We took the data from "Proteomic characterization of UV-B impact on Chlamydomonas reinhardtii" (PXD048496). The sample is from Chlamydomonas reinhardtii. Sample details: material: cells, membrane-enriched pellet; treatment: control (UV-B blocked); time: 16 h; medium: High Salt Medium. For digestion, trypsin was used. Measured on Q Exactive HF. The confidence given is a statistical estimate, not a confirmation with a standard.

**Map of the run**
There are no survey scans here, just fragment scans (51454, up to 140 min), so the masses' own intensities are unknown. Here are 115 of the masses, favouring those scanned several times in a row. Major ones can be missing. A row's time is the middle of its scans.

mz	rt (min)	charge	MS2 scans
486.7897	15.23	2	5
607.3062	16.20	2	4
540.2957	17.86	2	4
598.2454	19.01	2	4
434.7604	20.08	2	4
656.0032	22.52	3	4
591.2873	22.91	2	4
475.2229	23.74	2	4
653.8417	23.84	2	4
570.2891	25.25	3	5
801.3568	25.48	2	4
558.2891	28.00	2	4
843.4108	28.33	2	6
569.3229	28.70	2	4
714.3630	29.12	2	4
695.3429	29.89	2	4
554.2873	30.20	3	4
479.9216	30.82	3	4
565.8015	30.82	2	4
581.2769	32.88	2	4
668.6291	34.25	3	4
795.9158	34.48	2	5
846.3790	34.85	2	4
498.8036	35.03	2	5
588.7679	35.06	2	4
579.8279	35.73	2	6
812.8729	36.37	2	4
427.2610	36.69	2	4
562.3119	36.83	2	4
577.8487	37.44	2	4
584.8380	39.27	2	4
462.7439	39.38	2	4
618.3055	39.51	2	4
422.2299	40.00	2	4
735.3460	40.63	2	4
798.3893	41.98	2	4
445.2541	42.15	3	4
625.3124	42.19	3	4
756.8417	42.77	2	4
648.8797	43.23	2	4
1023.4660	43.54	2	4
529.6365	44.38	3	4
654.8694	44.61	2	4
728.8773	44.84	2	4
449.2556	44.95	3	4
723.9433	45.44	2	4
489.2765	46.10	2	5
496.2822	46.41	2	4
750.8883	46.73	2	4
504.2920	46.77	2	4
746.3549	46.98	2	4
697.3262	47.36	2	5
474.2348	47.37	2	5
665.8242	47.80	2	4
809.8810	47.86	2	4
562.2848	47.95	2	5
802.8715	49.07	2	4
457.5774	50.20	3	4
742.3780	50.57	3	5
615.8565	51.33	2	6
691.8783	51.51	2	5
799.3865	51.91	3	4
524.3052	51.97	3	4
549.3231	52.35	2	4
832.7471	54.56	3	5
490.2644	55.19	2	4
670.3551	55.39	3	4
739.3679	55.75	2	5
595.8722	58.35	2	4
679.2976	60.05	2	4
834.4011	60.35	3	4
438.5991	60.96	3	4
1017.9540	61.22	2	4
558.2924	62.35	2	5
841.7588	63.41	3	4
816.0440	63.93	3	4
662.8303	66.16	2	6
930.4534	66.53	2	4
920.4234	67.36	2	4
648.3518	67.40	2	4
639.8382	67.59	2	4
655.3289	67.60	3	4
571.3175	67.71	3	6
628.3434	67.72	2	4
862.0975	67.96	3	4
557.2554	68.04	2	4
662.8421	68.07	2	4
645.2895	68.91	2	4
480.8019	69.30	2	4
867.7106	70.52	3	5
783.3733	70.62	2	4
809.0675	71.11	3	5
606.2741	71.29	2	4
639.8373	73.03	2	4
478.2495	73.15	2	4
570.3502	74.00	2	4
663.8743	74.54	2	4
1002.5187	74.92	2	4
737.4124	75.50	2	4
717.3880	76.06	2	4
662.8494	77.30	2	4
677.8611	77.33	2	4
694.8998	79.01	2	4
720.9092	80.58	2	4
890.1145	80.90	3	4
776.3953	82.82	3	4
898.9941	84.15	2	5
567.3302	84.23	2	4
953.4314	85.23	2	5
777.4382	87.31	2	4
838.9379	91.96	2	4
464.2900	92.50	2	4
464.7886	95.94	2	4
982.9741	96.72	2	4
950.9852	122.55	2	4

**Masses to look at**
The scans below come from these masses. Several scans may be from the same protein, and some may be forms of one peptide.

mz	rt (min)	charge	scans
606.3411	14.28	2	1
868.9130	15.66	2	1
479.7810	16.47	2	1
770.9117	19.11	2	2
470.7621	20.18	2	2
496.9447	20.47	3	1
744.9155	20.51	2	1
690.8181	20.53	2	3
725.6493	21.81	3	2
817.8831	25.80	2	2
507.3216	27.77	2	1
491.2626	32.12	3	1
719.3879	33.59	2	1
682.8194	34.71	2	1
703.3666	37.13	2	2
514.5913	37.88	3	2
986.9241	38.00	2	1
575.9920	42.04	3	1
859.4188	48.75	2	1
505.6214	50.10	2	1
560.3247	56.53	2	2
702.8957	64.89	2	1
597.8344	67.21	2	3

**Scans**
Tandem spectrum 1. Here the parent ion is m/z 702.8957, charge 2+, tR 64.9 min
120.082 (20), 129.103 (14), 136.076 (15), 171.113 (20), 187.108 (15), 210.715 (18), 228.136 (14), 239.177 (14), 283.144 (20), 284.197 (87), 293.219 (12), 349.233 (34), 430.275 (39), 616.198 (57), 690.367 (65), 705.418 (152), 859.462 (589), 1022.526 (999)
Peptide candidates: {"GLLVYGLSGDLAAR": "probable, 90%"}
Fragment matches:
- 136.076: Y immonium
- 171.113: b2
- 284.197: b3
- 430.275: y4
- 859.462: y9
- 1022.526: y10

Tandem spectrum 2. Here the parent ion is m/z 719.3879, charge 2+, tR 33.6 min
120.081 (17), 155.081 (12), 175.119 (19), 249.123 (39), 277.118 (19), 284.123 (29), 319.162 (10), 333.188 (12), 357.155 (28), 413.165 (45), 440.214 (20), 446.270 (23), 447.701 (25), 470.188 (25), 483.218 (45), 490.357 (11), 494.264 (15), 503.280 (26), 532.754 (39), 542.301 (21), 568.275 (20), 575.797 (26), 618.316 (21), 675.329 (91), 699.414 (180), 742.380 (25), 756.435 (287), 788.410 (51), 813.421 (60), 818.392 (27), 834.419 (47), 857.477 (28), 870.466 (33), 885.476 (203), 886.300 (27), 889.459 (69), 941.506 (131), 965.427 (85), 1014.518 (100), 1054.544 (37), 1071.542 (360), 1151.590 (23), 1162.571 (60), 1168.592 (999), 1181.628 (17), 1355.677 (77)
Peptide candidates: {"LGVPGEEGPGVLSAR": "confident, 99%"}
Fragment matches:
- 155.081: internal PG
- 175.119: y1
- 284.123: internal PGE
- 333.188: y3
- 413.165: internal PGEE
- 446.270: y4
- 470.188: internal PGEEG
- 575.797: y12-H2O++
- 699.414: y7
- 756.435: y8
- 885.476: y9
- 1014.518: y10
- 1071.542: y11
- 1168.592: y12

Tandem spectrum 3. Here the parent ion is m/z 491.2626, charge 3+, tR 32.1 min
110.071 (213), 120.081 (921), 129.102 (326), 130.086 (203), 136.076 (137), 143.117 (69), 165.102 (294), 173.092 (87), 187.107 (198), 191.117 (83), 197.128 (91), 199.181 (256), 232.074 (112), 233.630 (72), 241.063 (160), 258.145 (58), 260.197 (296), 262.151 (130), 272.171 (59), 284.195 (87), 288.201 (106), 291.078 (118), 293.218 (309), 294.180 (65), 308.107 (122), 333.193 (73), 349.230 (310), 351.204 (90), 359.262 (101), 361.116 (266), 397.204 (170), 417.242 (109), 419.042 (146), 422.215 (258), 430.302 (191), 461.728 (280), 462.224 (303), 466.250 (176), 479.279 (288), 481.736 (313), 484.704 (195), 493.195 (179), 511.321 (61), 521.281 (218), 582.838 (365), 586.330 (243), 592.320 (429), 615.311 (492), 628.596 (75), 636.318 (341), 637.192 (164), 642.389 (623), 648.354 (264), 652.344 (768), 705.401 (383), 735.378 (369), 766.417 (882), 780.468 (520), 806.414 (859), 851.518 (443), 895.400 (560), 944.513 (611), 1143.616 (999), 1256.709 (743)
Peptide candidates: {"FC[Carbamidomethyl]AEIAHNVAVLK": "confident, 99%"}
Fragment matches:
- 110.071: H immonium
- 120.081: F immonium
- 129.102: y1-H2O
- 130.086: y1-NH3
- 260.197: y2
- 308.107: b2
- 359.262: y3
- 430.302: y4
- 582.838: y11++
- 780.468: y7
- 851.518: y8

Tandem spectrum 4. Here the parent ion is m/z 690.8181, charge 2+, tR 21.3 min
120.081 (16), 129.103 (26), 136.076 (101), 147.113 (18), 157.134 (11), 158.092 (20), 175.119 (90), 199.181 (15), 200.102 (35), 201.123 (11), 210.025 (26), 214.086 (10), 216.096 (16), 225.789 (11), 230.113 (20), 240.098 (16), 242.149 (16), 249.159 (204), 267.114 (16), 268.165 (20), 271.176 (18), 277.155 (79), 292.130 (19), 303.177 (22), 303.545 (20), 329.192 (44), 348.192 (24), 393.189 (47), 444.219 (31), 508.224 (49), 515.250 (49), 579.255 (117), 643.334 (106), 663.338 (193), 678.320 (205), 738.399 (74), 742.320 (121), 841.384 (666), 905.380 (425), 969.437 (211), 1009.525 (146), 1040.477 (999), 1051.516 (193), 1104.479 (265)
Peptide candidates: {"YIAQYYADM[Oxidation]AR": "confident, 99%"}
Fragment matches:
- 136.076: Y immonium
- 158.092: y1-NH3
- 175.119: y1
- 249.159: a2
- 277.155: b2
- 329.192: y3-CH4SO
- 348.192: b3
- 393.189: y3
- 444.219: y4-CH4SO
- 579.255: y5
- 678.320: y6-CH4SO
- 742.320: y6
- 841.384: y7-CH4SO
- 905.380: y7
- 969.437: y8-CH4SO
- 1040.477: y9-CH4SO
- 1104.479: y9

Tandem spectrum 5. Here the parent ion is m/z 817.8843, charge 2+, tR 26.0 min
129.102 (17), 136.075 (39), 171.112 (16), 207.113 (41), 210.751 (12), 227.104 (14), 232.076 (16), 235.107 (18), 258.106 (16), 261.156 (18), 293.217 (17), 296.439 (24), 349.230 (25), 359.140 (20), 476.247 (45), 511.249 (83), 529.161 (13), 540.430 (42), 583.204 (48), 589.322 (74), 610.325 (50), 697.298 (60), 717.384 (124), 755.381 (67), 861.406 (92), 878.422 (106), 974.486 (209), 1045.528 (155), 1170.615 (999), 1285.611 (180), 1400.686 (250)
Peptide candidates: {"YADDPENLQLETAR": "probable, 90%"}
Fragment matches:
- 136.075: Y immonium
- 207.113: a2
- 227.104: internal PE
- 235.107: b2
- 476.247: y4
- 589.322: y5
- 717.384: y6
- 1170.615: y10
- 1400.686: y12

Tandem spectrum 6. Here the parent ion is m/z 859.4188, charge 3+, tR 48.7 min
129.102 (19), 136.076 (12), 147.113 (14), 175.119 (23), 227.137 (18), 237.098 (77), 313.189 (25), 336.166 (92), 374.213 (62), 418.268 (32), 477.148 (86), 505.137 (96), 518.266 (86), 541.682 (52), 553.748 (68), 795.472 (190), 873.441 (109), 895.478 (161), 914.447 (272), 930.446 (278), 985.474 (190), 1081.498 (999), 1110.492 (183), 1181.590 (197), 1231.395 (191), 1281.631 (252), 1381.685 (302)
Peptide candidates: no peptide assigned

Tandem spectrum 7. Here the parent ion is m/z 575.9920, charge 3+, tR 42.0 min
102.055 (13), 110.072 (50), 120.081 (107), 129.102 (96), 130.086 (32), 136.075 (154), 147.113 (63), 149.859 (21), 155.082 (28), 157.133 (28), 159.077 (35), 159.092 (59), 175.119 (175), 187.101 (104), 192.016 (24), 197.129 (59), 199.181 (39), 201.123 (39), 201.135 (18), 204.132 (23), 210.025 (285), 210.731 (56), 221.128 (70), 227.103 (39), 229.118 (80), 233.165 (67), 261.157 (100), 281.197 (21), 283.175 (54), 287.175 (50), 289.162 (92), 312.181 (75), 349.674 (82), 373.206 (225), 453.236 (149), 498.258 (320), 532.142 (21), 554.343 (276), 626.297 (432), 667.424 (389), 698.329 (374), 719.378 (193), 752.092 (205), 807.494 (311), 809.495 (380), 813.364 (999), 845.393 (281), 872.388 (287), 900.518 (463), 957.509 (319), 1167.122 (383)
Peptide candidates: {"RLAAAALAAVQTAAADGGK": "probable, 90%"}
Fragment matches:
- 129.102: y1-H2O
- 130.086: y1-NH3
- 147.113: y1
- 204.132: y2
- 261.157: y3
- 554.343: b6
- 667.424: b7
- 809.495: b9

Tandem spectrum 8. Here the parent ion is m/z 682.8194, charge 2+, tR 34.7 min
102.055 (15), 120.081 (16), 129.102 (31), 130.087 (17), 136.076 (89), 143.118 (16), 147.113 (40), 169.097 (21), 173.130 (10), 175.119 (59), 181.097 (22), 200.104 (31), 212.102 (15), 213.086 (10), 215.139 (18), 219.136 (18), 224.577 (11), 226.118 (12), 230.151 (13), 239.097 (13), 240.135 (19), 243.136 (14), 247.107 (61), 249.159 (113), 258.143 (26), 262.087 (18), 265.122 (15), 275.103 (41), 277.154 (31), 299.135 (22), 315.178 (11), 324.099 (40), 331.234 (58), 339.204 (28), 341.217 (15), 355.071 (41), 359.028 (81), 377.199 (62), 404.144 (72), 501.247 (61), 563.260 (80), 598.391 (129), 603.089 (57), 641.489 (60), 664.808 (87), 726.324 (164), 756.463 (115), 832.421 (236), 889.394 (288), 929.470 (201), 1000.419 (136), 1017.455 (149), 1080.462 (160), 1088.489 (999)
Compared with scan 4, the neutral mass is about 16.00 Da lighter. Recurring here: that scan's b2 and y1. Moved by the same mass: scan 4's y3 to 377.199, y5 to 563.260, y6 to 726.324, y7 to 889.394, y9 to 1088.489.
Peptide candidates: {"YIAQYYADMAR": "confident, 99%"}
Fragment matches:
- 136.076: Y immonium
- 175.119: y1
- 200.104: internal AQ
- 249.159: a2
- 277.154: b2
- 377.199: y3
- 563.260: y5
- 726.324: y6
- 889.394: y7
- 1000.419: y8-NH3
- 1017.455: y8
- 1088.489: y9

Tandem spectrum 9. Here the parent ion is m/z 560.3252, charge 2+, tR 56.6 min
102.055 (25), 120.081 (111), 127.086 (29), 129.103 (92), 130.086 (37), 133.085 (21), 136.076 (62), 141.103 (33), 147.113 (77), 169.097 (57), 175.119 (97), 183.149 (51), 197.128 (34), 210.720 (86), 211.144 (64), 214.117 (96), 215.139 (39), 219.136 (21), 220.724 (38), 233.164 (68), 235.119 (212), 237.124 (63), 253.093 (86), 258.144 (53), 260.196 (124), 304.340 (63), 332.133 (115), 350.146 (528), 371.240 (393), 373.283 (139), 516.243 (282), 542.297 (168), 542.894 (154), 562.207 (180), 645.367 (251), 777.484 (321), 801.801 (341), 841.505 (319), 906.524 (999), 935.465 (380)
Peptide candidates: {"NVEGSLFILK": "confident, 99%"}
Fragment matches:
- 102.055: E immonium
- 120.081: F immonium
- 129.103: y1-H2O
- 130.086: y1-NH3
- 147.113: y1
- 214.117: b2
- 258.144: internal GSL
- 260.196: y2
- 373.283: y3
- 777.484: y7
- 906.524: y8

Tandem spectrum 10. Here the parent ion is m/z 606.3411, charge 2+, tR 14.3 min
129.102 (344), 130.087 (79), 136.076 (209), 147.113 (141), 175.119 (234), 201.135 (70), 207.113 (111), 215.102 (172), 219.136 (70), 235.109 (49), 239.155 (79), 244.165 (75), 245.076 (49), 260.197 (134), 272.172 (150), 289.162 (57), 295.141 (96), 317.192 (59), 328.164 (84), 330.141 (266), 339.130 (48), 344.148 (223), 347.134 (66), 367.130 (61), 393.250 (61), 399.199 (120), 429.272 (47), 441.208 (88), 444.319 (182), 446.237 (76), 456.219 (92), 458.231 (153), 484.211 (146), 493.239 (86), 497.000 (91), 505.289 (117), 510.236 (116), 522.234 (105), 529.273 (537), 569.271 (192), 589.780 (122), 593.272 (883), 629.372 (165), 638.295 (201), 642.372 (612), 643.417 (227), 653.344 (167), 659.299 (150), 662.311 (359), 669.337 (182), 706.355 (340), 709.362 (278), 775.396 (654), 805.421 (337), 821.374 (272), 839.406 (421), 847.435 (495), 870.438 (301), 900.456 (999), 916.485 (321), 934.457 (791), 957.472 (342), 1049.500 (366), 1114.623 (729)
Peptide candidates: {"PSQQQAQAILK": "confident, 99%"}
Fragment matches:
- 129.102: y1-H2O
- 130.087: y1-NH3
- 147.113: y1
- 260.197: y2
- 295.141: b3-H2O
- 328.164: internal QQA
- 399.199: internal QAQA
- 441.208: b4
- 444.319: y4
- 456.219: internal QQQA
- 569.271: b5
- 643.417: y6
- 839.406: b8
- 1114.623: y10

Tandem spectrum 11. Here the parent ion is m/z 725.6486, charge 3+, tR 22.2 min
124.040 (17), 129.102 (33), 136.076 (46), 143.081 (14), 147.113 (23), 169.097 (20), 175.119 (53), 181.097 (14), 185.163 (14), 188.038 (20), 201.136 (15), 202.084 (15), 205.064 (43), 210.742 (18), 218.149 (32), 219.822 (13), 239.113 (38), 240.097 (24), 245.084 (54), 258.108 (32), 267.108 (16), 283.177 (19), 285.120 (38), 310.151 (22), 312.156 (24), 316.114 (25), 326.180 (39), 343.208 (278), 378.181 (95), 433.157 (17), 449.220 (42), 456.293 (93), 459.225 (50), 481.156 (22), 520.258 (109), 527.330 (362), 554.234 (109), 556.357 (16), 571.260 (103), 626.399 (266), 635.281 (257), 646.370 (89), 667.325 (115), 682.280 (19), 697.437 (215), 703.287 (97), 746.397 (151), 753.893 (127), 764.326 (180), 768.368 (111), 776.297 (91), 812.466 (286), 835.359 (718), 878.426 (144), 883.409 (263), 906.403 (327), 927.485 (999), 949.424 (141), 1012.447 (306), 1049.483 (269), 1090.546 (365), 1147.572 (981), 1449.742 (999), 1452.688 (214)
Peptide candidates: {"THAPM[Oxidation]LTDEEQAAEDAAC[Carbamidomethyl]AK": "confident, 99%"}
Fragment matches:
- 129.102: y1-H2O
- 147.113: y1
- 218.149: y2
- 239.113: b2
- 258.108: internal DAA
- 310.151: b3
- 316.114: internal AED
- 378.181: y3
- 449.220: y4
- 459.225: internal PM[Oxidation]LT
- 520.258: y5
- 554.234: b5
- 635.281: y6
- 667.325: b6
- 764.326: y7
- 768.368: b7
- 835.359: y8
- 883.409: b8
- 906.403: y9
- 1012.447: b9

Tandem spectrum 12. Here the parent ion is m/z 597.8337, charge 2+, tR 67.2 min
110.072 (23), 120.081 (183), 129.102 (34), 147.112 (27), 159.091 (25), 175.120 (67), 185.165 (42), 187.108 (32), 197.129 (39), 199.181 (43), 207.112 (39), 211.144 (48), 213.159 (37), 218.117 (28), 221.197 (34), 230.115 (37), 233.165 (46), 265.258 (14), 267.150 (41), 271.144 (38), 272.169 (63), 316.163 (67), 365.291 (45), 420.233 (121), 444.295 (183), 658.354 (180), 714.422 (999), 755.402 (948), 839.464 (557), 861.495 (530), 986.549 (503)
Peptide candidates: {"VSFFGNVLVGR": "confident, 98%"}
Fragment matches:
- 120.081: F immonium
- 175.120: y1
- 185.165: internal VL-CO
- 187.108: b2
- 213.159: internal VL
- 316.163: b3-H2O
- 444.295: y4
- 714.422: y7
- 861.495: y8

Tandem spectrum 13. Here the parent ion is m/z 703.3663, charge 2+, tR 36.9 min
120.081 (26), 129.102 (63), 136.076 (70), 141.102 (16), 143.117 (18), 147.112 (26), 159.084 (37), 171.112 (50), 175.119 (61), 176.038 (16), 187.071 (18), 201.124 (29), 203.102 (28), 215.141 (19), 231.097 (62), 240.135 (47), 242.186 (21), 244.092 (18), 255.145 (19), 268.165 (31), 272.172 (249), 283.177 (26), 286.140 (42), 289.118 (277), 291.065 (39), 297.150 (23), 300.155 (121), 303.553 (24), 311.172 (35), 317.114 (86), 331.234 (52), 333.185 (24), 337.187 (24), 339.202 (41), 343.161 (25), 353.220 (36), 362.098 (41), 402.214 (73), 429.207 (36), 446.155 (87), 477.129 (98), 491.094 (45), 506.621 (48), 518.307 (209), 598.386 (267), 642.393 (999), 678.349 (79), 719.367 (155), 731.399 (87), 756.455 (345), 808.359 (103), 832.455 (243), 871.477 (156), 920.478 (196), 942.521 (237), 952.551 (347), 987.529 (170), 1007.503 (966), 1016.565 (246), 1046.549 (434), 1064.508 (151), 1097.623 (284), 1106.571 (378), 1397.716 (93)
Peptide candidates: {"LGEVSYDPVLGTR": "confident, 99%"}
Fragment matches:
- 136.076: Y immonium
- 143.117: a2
- 171.112: b2
- 175.119: y1
- 286.140: internal GEV
- 300.155: b3
- 333.185: y3
- 642.393: y6
- 920.478: y8
- 1007.503: y9
- 1106.571: y10

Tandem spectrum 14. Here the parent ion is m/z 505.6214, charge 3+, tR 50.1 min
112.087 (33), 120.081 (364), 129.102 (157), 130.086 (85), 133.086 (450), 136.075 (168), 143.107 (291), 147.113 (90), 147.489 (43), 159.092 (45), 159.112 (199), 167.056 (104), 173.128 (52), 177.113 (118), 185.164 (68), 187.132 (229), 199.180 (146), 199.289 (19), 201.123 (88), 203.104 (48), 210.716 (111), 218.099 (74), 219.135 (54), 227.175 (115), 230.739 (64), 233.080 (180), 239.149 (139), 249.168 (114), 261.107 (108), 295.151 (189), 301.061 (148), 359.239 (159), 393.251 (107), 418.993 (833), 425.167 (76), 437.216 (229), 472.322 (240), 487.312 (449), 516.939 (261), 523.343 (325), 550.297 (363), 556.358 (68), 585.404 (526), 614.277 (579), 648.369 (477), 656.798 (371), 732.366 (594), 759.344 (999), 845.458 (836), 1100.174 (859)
Peptide candidates: no peptide assigned

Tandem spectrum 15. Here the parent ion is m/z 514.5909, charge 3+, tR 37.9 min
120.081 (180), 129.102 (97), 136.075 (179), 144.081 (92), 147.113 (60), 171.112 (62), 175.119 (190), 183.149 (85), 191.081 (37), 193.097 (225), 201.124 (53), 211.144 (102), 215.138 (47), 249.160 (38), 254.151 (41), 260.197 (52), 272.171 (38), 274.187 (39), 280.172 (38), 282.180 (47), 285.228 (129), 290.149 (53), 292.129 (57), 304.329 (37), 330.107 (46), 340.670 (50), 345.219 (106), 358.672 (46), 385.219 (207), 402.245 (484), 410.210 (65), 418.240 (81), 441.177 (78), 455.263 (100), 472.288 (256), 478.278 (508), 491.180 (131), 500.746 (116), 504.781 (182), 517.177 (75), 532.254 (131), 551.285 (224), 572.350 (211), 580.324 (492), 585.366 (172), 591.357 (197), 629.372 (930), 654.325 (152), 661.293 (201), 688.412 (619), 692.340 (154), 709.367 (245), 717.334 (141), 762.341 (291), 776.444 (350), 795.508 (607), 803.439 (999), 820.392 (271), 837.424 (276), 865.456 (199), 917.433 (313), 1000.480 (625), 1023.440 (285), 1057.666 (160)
Peptide candidates: {"GLEELYQQYKDR": "confident, 99%"}
Fragment matches:
- 136.075: Y immonium
- 171.112: b2
- 175.119: y1
- 290.149: y2
- 410.210: y6-H2O++
- 418.240: y3
- 500.746: y7++
- 692.340: y5-NH3
- 709.367: y5
- 820.392: y6-NH3
- 837.424: y6
- 1000.480: y7

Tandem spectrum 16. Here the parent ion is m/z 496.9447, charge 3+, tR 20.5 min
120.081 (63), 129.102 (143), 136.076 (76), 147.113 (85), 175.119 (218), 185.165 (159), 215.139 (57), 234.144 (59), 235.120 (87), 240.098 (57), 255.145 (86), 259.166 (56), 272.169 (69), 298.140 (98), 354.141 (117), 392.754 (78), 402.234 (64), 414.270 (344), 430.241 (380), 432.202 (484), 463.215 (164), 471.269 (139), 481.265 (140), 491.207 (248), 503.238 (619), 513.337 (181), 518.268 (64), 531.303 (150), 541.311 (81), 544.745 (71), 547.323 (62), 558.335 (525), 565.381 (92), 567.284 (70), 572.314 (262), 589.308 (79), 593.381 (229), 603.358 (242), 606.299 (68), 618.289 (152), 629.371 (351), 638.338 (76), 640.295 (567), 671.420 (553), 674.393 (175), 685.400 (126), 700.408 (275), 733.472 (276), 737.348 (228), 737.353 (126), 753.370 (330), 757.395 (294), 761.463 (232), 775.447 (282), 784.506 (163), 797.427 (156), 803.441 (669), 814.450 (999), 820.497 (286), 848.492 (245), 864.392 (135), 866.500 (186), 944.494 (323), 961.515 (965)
Peptide candidates: {"VIDTVFNAAKPASR": "confident, 99%"}
Fragment matches:
- 120.081: F immonium
- 175.119: y1
- 185.165: a2
- 430.241: y4
- 463.215: internal DTVF
- 481.265: y9++
- 541.311: y5-NH3
- 558.335: y5
- 572.314: y11-H2O++
- 629.371: y6
- 700.408: y7
- 797.427: y8-NH3
- 814.450: y8
- 944.494: y9-NH3
- 961.515: y9
Another precursor seems to contribute: RVIYAAELTAQPR, charge 3, m/z 496.62; its peaks: y2 272.169, y4 471.269, b5 603.358, b6 674.393, y6 685.400, b7 803.441

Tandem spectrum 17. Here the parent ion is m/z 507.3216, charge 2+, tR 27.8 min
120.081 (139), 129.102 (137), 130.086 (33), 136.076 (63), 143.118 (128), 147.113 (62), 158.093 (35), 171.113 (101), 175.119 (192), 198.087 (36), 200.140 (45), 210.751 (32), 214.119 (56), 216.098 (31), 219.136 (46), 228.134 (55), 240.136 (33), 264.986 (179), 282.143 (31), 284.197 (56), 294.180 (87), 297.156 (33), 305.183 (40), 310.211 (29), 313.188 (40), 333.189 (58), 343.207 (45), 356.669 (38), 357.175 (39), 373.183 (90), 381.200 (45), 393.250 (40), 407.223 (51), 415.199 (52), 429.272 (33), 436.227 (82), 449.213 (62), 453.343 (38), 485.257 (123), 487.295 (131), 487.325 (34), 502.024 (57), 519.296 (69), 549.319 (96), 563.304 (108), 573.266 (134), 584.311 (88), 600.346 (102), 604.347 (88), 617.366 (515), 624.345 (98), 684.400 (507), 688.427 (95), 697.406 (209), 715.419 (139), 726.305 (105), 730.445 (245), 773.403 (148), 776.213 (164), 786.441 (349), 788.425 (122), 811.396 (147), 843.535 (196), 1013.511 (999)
Peptide candidates: {"AVLIVNVASK": "confident, 99%"}
Fragment matches:
- 129.102: y1-H2O
- 130.086: y1-NH3
- 143.118: a2
- 147.113: y1
- 171.113: b2
- 284.197: b3
- 305.183: y3
- 617.366: y6
- 730.445: y7
- 843.535: y8

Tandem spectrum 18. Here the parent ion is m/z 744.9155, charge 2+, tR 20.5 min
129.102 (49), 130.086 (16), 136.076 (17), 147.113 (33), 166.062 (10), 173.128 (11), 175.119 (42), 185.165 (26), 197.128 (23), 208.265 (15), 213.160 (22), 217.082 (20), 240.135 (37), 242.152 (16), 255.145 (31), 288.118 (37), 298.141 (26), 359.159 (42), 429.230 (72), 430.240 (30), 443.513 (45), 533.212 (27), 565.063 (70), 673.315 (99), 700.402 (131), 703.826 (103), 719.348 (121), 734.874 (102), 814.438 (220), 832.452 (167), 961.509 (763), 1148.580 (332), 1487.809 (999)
The same neutral mass as scan 16, at another charge and at about the same time. Recurring here: scan 16's y1, y4, y7, y8 and y9.
Peptide candidates: {"VIDTVFNAAKPASR": "confident, 99%"}
Fragment matches:
- 175.119: y1
- 185.165: a2
- 213.160: b2
- 429.230: b4
- 430.240: y4
- 700.402: y7
- 814.438: y8
- 961.509: y9

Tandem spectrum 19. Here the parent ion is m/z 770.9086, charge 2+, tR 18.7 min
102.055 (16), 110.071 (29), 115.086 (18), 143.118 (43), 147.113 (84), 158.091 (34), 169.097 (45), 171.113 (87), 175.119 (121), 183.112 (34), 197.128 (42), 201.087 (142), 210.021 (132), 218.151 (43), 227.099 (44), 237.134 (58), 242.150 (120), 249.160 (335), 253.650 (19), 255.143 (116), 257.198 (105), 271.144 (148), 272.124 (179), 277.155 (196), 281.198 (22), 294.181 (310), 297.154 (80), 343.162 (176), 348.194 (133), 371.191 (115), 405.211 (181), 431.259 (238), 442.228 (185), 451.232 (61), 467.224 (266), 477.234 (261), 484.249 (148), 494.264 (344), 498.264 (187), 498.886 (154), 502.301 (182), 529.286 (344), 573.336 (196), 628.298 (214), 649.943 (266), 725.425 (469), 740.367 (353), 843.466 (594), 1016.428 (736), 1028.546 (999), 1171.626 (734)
Peptide candidates: {"AVAEAAGGAGAAAAAAAAAK": "confident, 99%"}
Fragment matches:
- 102.055: E immonium
- 143.118: a2
- 147.113: y1
- 171.113: b2
- 218.151: y2
- 242.150: b3
- 272.124: internal AEA
- 343.162: internal AEAA
- 371.191: b4
- 431.259: y5
- 442.228: b5
- 502.301: y6
- 573.336: y7
- 843.466: y11
- 1028.546: y14

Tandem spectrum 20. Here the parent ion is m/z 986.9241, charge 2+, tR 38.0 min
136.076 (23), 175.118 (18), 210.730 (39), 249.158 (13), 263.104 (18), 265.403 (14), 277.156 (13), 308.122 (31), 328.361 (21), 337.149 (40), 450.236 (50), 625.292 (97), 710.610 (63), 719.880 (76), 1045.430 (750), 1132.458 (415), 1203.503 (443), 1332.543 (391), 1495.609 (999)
Peptide candidates: {"GSGYLYEASPYC[Carbamidomethyl]SYAER": "probable, 90%"}
Fragment matches:
- 136.076: Y immonium
- 175.118: y1
- 308.122: internal SGY
- 625.292: y5
- 1045.430: y8
- 1132.458: y9
- 1203.503: y10
- 1332.543: y11
- 1495.609: y12

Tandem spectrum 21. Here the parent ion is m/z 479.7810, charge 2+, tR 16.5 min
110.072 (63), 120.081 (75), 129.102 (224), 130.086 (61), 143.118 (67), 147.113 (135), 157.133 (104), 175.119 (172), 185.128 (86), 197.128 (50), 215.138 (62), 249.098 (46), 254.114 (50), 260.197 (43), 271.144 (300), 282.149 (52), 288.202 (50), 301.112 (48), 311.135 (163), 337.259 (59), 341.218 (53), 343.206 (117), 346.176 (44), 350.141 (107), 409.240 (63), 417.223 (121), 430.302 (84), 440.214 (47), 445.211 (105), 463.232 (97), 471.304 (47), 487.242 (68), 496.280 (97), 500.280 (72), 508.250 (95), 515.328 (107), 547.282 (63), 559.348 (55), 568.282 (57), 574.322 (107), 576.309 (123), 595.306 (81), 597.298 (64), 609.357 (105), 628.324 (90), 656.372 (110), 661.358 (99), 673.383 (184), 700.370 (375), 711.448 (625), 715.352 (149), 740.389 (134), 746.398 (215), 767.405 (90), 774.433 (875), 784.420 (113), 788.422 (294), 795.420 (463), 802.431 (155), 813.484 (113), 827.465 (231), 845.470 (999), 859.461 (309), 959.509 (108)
Peptide candidates: {"IATNEGLLK": "confident, 99%"}
Fragment matches:
- 129.102: y1-H2O
- 130.086: y1-NH3
- 147.113: y1
- 157.133: a2
- 185.128: b2
- 260.197: y2
- 301.112: internal NEG
- 430.302: y4
- 559.348: y5
- 673.383: y6
- 774.433: y7
- 795.420: b8-NH3
- 827.465: y8-H2O
- 845.470: y8

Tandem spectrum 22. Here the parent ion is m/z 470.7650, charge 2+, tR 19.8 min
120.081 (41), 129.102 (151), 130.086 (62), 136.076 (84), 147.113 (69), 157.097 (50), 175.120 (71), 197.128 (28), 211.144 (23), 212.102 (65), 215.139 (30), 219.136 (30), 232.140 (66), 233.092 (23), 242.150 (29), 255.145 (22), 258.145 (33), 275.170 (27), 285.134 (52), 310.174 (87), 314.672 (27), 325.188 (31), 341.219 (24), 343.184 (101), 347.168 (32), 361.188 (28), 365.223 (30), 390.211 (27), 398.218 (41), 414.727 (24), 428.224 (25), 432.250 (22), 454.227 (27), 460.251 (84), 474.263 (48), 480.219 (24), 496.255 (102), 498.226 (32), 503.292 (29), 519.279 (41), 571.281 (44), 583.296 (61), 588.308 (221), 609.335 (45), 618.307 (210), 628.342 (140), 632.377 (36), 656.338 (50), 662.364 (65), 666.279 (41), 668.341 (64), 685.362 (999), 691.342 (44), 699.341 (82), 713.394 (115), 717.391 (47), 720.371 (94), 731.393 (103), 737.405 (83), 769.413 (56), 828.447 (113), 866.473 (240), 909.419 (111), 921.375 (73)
Peptide candidates: {"GVVPNLEGR": "confident, 99%"}
Fragment matches:
- 129.102: a2
- 157.097: b2
- 175.120: y1
- 197.128: internal VP
- 212.102: internal PN
- 232.140: y2
- 325.188: internal PNL
- 343.184: y6++
- 454.227: internal PNLE
- 474.263: y4
- 571.281: y5-NH3
- 588.308: y5
- 668.341: y6-NH3
- 685.362: y6
- 866.473: y8-NH3

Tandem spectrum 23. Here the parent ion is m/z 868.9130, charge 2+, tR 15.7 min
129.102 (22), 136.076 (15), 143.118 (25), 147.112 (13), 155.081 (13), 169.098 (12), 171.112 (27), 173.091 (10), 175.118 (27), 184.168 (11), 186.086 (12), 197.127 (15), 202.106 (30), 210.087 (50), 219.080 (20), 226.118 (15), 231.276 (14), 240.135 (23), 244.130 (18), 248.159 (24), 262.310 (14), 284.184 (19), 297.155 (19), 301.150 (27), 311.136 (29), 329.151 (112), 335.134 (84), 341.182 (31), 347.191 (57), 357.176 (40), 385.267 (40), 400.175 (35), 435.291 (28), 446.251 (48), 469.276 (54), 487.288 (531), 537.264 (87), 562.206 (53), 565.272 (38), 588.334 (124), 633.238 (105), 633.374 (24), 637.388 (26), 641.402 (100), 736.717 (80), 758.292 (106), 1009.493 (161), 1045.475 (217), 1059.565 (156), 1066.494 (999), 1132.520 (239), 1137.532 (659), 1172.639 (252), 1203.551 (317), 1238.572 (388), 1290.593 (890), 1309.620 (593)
Peptide candidates: {"AVEGAATAGGGC[Carbamidomethyl]FTPAATK": "confident, 99%"}
Fragment matches:
- 129.102: y1-H2O
- 143.118: a2
- 147.112: y1
- 155.081: internal AT-H2O
- 169.098: internal PA
- 171.112: b2
- 173.091: internal AT
- 186.086: internal AGG
- 226.118: internal AAT-H2O
- 240.135: internal PAA
- 244.130: internal AAT
- 248.159: y2
- 301.150: internal GAAT
- 341.182: internal TPAA
- 357.176: b4
- 469.276: y5-H2O
- 487.288: y5
- 588.334: y6
- 1066.494: y11
- 1137.532: y12
- 1238.572: y13
- 1309.620: y14
Another precursor seems to contribute: YGNLSASDEQVQEAAR, charge 2, m/z 869.41; its peaks: y1 175.118, b3 335.134, y10 1132.520, y11 1203.551, y12 1290.593

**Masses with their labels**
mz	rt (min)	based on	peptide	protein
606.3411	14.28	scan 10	PSQQQAQAILK	ALB3.2
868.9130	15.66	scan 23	AVEGAATAGGGC[Carbamidomethyl]FTPAATK	PBP domain-containing protein (A0A2K3CWD5)
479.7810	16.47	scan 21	IATNEGLLK	WH1 domain-containing protein (A0A2K3DKF3)
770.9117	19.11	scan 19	AVAEAAGGAGAAAAAAAAAK	glycerol-3-phosphate dehydrogenase (A0A2K3D061)
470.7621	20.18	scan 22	GVVPNLEGR	NADPH:adrenodoxin oxidoreductase, mitochondrial (A0A2K3CZ17)
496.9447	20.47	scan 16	VIDTVFNAAKPASR	Uncharacterized protein (A8J3W1)
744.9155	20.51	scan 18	VIDTVFNAAKPASR	Uncharacterized protein (A8J3W1)
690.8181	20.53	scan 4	YIAQYYADM[Oxidation]AR	Uncharacterized protein (A8J7H8)
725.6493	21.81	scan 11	THAPM[Oxidation]LTDEEQAAEDAAC[Carbamidomethyl]AK	Uncharacterized protein (A8J3W1)
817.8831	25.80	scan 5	YADDPENLQLETAR	ALB3.2
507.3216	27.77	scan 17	AVLIVNVASK	GPX5
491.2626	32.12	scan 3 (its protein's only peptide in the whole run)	FC[Carbamidomethyl]AEIAHNVAVLK	Uncharacterized protein (A8J2G4) (rests on one peptide)
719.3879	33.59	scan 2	LGVPGEEGPGVLSAR	NADPH:adrenodoxin oxidoreductase, mitochondrial (A0A2K3CZ17)
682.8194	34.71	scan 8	YIAQYYADMAR	Uncharacterized protein (A8J7H8)
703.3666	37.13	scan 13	LGEVSYDPVLGTR	Uncharacterized protein (A0A2K3CP03)
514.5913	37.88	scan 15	GLEELYQQYKDR	GPX5
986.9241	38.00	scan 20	GSGYLYEASPYC[Carbamidomethyl]SYAER	Uncharacterized protein (A8J3W1)
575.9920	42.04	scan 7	RLAAAALAAVQTAAADGGK	PBP domain-containing protein (A0A2K3CWD5)
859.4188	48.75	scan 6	unassigned	-
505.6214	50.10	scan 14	unassigned	-
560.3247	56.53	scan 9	NVEGSLFILK	WH1 domain-containing protein (A0A2K3DKF3)
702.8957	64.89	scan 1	GLLVYGLSGDLAAR	PBP domain-containing protein (A0A2K3CWD5)
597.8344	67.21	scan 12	VSFFGNVLVGR	NADPH:adrenodoxin oxidoreductase, mitochondrial (A0A2K3CZ17)

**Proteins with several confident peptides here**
- Scans 1, 7 and 23: 3 peptides of PBP domain-containing protein (CHLRE_15g635067v5, A0A2K3CWD5). These scans cover residues 649-662, 680-698 and 807-825 of its 857 residues.
- Scans 2, 12 and 22: 3 peptides of NADPH:adrenodoxin oxidoreductase, mitochondrial (CHLRE_13g562550v5, A0A2K3CZ17). These scans cover residues 117-127, 153-167 and 401-409 of its 537 residues.
- Scans 5 and 10: 2 peptides of Inner membrane ALBINO3-like protein 2, chloroplastic (ALB3.2, Q8LKI3). These scans cover residues 144-157 and 263-273 of its 422 residues.
- Scans 9 and 21: 2 peptides of WH1 domain-containing protein (CHLRE_07g339250v5, A0A2K3DKF3). These scans cover residues 44-53 and 379-387 of its 399 residues.
- Scans 11, 16, 18 and 20: 3 peptides of Uncharacterized protein (CHLRE_16g680700v5, A8J3W1). These scans cover residues 29-62 and 70-86 of its 288 residues.
- Scans 15 and 17: 2 peptides of Glutathione peroxidase-like peroxiredoxin GPX5 (GPX5, O22448). These scans cover residues 28-37 and 46-57 of its 162 residues.